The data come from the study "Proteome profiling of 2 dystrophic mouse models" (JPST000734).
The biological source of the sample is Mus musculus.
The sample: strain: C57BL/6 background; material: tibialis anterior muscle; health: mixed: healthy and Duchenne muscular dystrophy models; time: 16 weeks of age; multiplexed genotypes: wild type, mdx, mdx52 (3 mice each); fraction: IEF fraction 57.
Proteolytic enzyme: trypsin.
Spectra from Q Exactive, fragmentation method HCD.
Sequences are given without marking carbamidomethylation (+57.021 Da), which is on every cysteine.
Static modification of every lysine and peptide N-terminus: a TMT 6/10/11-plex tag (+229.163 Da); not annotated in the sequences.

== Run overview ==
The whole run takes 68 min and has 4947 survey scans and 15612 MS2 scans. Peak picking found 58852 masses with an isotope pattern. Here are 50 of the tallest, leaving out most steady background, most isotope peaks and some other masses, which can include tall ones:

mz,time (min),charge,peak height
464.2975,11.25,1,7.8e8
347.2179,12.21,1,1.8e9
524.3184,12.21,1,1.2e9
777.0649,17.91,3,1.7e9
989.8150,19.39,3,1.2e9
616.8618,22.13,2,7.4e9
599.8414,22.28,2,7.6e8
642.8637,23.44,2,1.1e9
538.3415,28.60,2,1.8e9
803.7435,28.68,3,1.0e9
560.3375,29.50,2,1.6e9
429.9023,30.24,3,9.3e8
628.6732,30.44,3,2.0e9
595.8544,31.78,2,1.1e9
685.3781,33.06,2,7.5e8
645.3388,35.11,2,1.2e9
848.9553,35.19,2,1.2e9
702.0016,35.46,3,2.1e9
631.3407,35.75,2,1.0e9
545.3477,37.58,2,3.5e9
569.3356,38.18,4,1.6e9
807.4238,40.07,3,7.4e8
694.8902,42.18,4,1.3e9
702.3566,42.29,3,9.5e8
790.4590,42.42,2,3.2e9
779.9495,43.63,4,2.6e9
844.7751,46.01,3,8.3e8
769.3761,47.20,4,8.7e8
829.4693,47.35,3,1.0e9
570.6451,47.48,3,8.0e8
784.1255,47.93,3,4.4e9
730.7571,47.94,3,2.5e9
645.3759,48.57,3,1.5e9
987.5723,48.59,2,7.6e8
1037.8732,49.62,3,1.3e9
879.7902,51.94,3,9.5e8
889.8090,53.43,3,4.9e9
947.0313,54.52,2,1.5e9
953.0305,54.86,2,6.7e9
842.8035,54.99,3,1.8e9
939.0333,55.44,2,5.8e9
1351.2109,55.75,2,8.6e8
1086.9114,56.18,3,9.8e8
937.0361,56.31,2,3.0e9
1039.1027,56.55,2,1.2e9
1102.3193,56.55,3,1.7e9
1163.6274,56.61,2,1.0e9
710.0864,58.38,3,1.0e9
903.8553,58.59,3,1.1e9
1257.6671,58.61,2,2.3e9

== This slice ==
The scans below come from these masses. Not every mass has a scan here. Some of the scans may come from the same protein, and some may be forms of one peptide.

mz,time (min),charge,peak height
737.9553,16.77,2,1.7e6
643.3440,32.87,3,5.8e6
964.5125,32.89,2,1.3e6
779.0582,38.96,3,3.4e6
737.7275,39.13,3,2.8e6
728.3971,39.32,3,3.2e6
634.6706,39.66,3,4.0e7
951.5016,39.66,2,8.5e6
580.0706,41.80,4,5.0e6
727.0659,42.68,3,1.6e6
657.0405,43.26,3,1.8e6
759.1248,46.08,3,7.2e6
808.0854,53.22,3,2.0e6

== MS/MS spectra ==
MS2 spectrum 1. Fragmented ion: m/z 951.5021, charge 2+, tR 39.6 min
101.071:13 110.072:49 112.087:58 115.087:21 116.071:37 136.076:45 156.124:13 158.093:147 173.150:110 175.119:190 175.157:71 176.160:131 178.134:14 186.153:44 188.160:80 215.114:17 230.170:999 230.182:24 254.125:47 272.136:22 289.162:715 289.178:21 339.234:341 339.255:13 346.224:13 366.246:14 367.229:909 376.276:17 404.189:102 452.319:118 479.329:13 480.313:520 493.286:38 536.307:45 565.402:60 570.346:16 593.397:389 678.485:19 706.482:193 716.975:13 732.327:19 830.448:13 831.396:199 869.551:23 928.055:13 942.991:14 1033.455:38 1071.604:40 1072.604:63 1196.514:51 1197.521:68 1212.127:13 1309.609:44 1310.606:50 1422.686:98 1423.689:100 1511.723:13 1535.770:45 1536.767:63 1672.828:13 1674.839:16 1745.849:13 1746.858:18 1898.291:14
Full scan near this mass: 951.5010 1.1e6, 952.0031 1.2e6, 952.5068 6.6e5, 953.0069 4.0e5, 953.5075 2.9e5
Candidate sequences:
1) HILIYSDVAQEDGGR, confident, 99%
Protein: Myosin-binding protein C, fast-type (Mybpc2, Q5XKE0)
Annotation: 101.071 Imm-Q, 110.072 Imm-H, 112.087 Imm-R-NH3, 136.076 Imm-Y, 158.093 y1-NH3, 175.119 y1, 215.114 y2-NH3, 230.170 cleaved tag, 272.136 y3-NH3, 289.162 y3, 339.234 a1, 367.229 b1, 404.189 y4, 452.319 a2, 480.313 b2, 536.307 b7++, 565.402 a3, 593.397 b3, 678.485 a4, 706.482 b4, 732.327 y7, 831.396 y8, 869.551 b5, 942.991 precursor-NH3++, 1033.455 y10, 1071.604 b7, 1196.514 y11, 1197.521 y11 isotope, 1309.609 y12, 1310.606 y12 isotope, 1422.686 y13, 1423.689 y13 isotope, 1535.770 y14, 1536.767 y14 isotope

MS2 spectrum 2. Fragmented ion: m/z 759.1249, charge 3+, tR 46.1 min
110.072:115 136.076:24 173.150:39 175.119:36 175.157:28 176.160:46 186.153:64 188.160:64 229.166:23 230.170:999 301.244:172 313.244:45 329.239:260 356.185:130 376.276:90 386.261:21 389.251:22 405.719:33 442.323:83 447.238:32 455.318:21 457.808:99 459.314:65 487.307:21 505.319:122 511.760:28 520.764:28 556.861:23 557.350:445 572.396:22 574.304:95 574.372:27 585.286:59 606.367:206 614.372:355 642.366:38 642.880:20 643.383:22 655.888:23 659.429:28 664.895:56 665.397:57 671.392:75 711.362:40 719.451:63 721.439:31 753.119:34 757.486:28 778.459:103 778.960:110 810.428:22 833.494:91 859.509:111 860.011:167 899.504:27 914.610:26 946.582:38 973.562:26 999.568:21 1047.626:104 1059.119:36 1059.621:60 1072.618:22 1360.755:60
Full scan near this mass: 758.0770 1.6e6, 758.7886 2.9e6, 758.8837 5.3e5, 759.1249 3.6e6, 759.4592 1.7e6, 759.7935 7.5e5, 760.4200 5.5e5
Candidate sequences: no peptide assigned

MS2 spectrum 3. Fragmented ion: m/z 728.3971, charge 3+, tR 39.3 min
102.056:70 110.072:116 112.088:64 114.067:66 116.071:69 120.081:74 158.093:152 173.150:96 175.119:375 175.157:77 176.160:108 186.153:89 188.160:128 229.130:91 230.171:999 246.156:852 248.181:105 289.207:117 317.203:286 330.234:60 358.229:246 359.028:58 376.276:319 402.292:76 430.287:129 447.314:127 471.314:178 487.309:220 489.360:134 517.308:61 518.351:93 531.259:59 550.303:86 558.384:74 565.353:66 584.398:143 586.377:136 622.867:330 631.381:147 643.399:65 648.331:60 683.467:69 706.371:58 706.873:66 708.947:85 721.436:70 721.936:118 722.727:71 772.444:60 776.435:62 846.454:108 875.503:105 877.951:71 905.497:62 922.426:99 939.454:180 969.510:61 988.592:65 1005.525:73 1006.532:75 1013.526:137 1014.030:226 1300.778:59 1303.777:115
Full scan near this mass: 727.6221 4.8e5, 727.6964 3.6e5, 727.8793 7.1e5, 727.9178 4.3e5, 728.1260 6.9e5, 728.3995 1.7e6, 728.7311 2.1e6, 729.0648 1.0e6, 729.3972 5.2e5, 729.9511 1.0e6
Candidate sequences:
1) SLGVGEKDW[Trp->Kynurenin]TSSVEAR, fairly confident, 85%
Protein: 182 kDa tankyrase-1-binding protein (Tnks1bp1, P58871)
Annotation: 102.056 Imm-E, 112.088 Imm-R-NH3, 158.093 y1-NH3, 175.119 y1, 229.130 y2-NH3, 230.171 cleaved tag, 246.156 y2, 289.207 a1, 317.203 b1, 402.292 a2, 430.287 b2, 487.309 b3, 558.384 a4, 565.353 b7++, 586.377 b4, 622.867 b8++, 643.399 b5, 648.331 y6, 706.371 y10++, 706.873 y10++ isotope, 722.727 precursor-NH3+++, 772.444 b6, 846.454 b12-H2O++, 922.426 y8-NH3, 939.454 y8, 969.510 b14++

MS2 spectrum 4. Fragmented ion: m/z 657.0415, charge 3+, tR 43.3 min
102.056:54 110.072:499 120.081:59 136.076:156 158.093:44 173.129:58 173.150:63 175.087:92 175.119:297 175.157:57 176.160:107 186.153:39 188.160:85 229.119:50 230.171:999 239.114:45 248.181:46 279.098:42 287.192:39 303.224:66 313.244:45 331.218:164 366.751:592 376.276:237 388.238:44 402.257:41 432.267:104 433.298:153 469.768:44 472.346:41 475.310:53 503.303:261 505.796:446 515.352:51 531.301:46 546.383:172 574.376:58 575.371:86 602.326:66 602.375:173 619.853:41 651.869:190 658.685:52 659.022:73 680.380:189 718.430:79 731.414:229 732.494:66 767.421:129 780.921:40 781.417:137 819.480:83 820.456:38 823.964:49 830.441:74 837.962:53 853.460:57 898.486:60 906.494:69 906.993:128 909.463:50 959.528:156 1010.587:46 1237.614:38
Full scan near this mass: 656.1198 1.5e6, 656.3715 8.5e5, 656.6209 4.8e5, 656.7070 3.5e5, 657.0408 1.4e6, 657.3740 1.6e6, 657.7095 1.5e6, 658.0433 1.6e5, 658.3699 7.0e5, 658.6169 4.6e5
Candidate sequences:
1) TTAVEIDYDSLKR, confident, 99%
Protein: FYN-binding protein 1 (Fyb1, O35601)
Annotation: 102.056 Imm-E, 136.076 Imm-Y, 158.093 y1-NH3, 175.119 y1, 230.171 cleaved tag, 303.224 a1, 331.218 b1, 366.751 y4++, 432.267 b2, 475.310 a3, 503.303 b3, 505.796 y6++, 515.352 y2-NH3, 574.376 a4, 602.375 b4, 619.853 y8++, 731.414 b5, 732.494 y4, 959.528 b7, 1010.587 y6, 1237.614 b9

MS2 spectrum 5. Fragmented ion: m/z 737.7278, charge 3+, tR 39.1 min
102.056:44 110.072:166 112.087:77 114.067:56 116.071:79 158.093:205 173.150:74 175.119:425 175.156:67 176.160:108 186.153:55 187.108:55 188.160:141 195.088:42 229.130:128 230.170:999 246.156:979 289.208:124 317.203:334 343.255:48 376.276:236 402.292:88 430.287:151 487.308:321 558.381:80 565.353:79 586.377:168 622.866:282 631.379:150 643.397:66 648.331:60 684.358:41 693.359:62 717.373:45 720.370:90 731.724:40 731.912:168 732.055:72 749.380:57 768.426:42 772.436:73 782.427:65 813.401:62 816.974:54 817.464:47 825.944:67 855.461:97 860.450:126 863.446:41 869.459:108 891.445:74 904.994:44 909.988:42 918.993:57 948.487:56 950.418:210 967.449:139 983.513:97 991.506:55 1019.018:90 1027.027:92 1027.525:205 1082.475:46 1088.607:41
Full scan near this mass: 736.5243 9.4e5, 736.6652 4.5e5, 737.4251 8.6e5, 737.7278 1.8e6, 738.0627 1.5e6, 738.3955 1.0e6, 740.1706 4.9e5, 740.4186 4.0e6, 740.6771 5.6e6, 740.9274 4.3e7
Against scan 3, this peptide measures about 27.99 Da heavier. Recurring here: scan 3's b4, b5, b6, b7++, b8++, y1, y2 and y6. Moved by the same mass, divided by the ion's charge: that scan's b14++ to 983.513, y8 to 967.449, y10++ to 720.370.
Candidate sequences:
1) SLGVGEKDW[Dioxidation]TSSVEAR, fairly confident, 90%
Protein: 182 kDa tankyrase-1-binding protein (Tnks1bp1, P58871)
Annotation: 102.056 Imm-E, 112.087 Imm-R-NH3, 158.093 y1-NH3, 175.119 y1, 187.108 int SV, 229.130 y2-NH3, 230.170 cleaved tag, 246.156 y2, 289.208 a1, 317.203 b1, 402.292 a2, 430.287 b2, 487.308 b3, 558.381 a4, 565.353 b7++, 586.377 b4, 622.866 b8++, 643.397 b5, 648.331 y6, 720.370 y10++, 731.724 precursor-H2O+++, 732.055 precursor-NH3+++, 749.380 y7, 772.436 b6, 782.427 b10++, 813.401 y12++, 825.944 b11++, 860.450 b12-H2O++, 869.459 b12++, 891.445 y14++, 909.988 b13-H2O++, 918.993 b13++, 950.418 y8-NH3, 967.449 y8, 983.513 b14++, 1082.475 y9

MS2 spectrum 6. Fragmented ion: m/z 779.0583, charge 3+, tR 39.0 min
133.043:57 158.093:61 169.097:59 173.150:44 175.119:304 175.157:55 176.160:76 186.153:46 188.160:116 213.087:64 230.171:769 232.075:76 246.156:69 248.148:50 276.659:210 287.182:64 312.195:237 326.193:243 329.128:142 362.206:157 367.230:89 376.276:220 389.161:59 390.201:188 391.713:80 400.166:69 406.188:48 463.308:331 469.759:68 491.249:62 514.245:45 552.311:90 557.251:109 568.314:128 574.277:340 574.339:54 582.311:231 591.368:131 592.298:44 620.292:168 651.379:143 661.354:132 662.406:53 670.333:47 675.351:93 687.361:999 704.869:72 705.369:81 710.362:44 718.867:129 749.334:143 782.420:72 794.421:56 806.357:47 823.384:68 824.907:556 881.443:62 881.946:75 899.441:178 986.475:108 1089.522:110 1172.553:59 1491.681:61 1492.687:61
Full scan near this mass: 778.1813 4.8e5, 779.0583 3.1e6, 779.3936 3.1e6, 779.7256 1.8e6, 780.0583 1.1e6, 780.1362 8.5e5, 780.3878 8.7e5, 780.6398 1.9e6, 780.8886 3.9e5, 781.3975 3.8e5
Candidate sequences:
1) CTEEGKWSPDIPACAR, confident, 99%
Protein: Beta-2-glycoprotein 1 (Apoh, Q01339)
Annotation: 133.043 Imm-C(cam), 158.093 y1-NH3, 169.097 int PA, 175.119 y1, 213.087 int PD, 230.171 cleaved tag, 232.075 int AC, 246.156 y2, 329.128 int PAC, 362.206 a1, 389.161 y3-NH3, 390.201 b1, 400.166 int PACA, 406.188 y3, 491.249 b2, 557.251 y5-NH3, 574.277 y5, 582.311 b6++, 592.298 a3, 620.292 b3, 670.333 y6-NH3, 675.351 b7++, 687.361 y6, 718.867 b8++, 749.334 b4, 806.357 b5, 824.907 b10++, 881.443 b11++, 881.946 b11++ isotope, 899.441 y8, 986.475 y9, 1172.553 y10

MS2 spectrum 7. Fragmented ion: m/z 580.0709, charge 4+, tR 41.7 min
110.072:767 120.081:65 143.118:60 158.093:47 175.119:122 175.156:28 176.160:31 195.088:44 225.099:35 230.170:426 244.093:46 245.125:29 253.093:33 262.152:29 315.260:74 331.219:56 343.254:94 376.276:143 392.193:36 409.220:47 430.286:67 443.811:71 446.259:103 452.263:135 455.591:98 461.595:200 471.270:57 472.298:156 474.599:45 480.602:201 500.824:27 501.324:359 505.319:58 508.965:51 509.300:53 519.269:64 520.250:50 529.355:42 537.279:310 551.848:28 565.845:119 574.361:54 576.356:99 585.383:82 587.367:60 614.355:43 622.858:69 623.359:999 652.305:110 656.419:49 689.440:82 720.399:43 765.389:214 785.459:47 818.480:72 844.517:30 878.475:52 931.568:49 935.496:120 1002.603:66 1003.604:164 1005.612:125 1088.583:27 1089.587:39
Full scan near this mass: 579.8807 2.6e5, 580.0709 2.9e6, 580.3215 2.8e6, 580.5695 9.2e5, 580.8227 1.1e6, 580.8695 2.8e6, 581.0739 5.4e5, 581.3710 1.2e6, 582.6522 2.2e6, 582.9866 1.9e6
Candidate sequences:
1) TVVKDEDHGILDQFSR, confident, 99%
Protein: PALM2-AKAP2 fusion protein (Pakap, O54931)
Annotation: 110.072 Imm-H, 120.081 Imm-F, 158.093 y1-NH3, 175.119 y1, 195.088 int HG, 225.099 int DH-CO, 230.170 cleaved tag, 244.093 int DQ, 245.125 y2-NH3, 253.093 int DH, 262.152 y2, 331.219 b1, 392.193 y3-NH3, 409.220 y3, 430.286 b2, 443.811 b4++, 461.595 b8+++, 480.602 b9+++, 501.324 b5++, 519.269 y4-H2O, 520.250 y4-NH3, 529.355 b3, 537.279 y4, 565.845 b6++, 614.355 b7-H2O++, 623.359 b7++, 652.305 y5, 720.399 b9++, 765.389 y6, 878.475 y7, 935.496 y8

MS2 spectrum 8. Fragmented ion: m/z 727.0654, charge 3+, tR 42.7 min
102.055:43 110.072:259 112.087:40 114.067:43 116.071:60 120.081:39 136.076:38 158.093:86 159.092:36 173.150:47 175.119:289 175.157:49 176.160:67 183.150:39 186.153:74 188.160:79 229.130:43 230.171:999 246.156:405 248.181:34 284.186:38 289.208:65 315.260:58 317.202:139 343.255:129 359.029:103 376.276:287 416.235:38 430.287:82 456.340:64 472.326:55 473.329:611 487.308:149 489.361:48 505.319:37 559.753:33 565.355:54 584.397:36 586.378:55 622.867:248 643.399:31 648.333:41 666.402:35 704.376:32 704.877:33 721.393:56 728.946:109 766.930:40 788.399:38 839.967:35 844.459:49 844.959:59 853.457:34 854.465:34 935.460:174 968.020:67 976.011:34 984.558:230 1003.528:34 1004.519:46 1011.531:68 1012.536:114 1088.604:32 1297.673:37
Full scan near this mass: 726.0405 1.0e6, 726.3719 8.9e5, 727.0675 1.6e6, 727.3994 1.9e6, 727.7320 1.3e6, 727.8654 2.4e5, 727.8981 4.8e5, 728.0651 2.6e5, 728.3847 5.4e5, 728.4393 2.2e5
Relative to scan 3, this peptide measures about 4.00 Da lighter. Recurring here: scan 3's b3, b4, b5, b7++, b8++, y1, y2 and y6. Moved by the same mass, divided by the ion's charge: that scan's y8 to 935.460, y10++ to 704.376.
Candidate sequences:
1) SLGVGEKDWTSSVEAR, confident, 99%
Protein: 182 kDa tankyrase-1-binding protein (Tnks1bp1, P58871)
Annotation: 102.055 Imm-E, 112.087 Imm-R-NH3, 158.093 y1-NH3, 159.092 Imm-W, 175.119 y1, 229.130 y2-NH3, 230.171 cleaved tag, 246.156 y2, 289.208 a1, 317.202 b1, 430.287 b2, 487.308 b3, 565.355 b7++, 586.378 b4, 622.867 b8++, 643.399 b5, 648.333 y6, 704.376 y10++, 704.877 y10++ isotope, 721.393 precursor-NH3+++, 788.399 y12-H2O++, 844.459 b12-H2O++, 844.959 b12-H2O++ isotope, 853.457 b12++, 935.460 y8

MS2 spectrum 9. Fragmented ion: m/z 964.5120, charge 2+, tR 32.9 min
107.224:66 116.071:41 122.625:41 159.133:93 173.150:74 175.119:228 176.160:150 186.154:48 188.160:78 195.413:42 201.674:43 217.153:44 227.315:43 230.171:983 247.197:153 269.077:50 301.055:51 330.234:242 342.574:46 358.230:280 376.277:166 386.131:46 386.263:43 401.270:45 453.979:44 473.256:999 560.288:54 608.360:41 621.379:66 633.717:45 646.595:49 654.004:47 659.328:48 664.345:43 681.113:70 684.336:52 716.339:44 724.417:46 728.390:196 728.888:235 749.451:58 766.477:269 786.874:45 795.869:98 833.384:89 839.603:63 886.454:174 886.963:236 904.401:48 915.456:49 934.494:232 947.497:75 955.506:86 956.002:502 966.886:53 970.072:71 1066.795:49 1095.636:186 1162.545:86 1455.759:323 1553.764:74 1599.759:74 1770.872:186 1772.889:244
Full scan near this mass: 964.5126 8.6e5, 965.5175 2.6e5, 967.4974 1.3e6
Candidate sequences:
1) QDSSGQ[Deamidated]SLESFKR, fairly confident, 95%
Protein: Myosin-binding protein C, fast-type (Mybpc2, Q5XKE0)
Annotation: 175.119 y1, 230.171 cleaved tag, 330.234 a1, 358.230 b1, 473.256 b2, 560.288 b3, 728.390 y11++, 728.888 y11++ isotope, 749.451 y4-NH3, 766.477 y4, 833.384 b6, 955.506 precursor-H2O++, 956.002 precursor-NH3++, 1095.636 y7, 1162.545 b9, 1455.759 y11, 1553.764 y12-NH3

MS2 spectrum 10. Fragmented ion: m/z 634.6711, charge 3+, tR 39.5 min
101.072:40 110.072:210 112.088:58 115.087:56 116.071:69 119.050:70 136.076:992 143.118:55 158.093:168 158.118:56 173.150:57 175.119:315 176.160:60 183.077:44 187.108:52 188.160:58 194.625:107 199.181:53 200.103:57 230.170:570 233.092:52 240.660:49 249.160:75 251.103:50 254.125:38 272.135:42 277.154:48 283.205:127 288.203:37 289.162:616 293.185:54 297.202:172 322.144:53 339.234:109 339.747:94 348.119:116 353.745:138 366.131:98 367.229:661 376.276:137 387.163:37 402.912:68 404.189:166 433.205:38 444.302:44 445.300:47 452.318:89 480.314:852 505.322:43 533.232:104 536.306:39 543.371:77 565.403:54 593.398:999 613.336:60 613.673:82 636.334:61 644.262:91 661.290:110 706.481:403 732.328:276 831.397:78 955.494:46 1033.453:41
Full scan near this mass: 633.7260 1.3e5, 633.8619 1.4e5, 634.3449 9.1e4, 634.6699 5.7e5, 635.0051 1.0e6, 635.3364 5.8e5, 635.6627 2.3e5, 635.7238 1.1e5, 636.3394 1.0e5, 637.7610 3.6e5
The same neutral mass as scan 1, at another charge and at about the same time. Shared peaks include that scan's b4, b7++, y1, y3, y4, y7, y8 and y10.
Candidate sequences:
1) HILIYSDVAQEDGGR, confident, 99%
Protein: Myosin-binding protein C, fast-type (Mybpc2, Q5XKE0)
Annotation: 101.072 Imm-Q, 110.072 Imm-H, 112.088 Imm-R-NH3, 136.076 Imm-Y, 158.093 y1-NH3, 175.119 y1, 200.103 int AQ, 230.170 cleaved tag, 233.092 int YS-H2O, 240.660 b2++, 249.160 int IY-CO, 251.103 int YS, 272.135 y3-NH3, 277.154 int IY, 289.162 y3, 297.202 b3++, 322.144 y6-H2O++, 339.234 a1, 348.119 int YSD-H2O, 353.745 b4++, 366.131 int YSD, 367.229 b1, 387.163 y4-NH3, 404.189 y4, 452.318 a2, 480.314 b2, 533.232 y5, 536.306 b7++, 565.403 a3, 593.398 b3, 644.262 y6-NH3, 661.290 y6, 706.481 b4, 732.328 y7, 831.397 y8, 1033.453 y10

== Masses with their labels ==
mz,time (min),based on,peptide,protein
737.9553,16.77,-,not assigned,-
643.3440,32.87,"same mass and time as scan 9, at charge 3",QDSSGQ[Deamidated]SLESFKR,Mybpc2
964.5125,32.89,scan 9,QDSSGQ[Deamidated]SLESFKR,Mybpc2
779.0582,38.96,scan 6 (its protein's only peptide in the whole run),CTEEGKWSPDIPACAR,Apoh (rests on one peptide)
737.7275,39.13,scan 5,SLGVGEKDW[Dioxidation]TSSVEAR,Tnks1bp1
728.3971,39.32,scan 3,SLGVGEKDW[Trp->Kynurenin]TSSVEAR,Tnks1bp1
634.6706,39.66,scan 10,HILIYSDVAQEDGGR,Mybpc2
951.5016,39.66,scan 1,HILIYSDVAQEDGGR,Mybpc2
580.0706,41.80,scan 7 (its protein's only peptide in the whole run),TVVKDEDHGILDQFSR,Pakap (rests on one peptide)
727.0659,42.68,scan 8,SLGVGEKDWTSSVEAR,Tnks1bp1
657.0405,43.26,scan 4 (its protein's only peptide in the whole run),TTAVEIDYDSLKR,Fyb1 (rests on one peptide)
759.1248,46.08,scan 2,not assigned,-
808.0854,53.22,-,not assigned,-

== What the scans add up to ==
- Scans 1, 9 and 10: 2 peptides of Myosin-binding protein C, fast-type (Mybpc2, Q5XKE0). These scans cover residues 154-166 and 399-413 of its 1136 residues.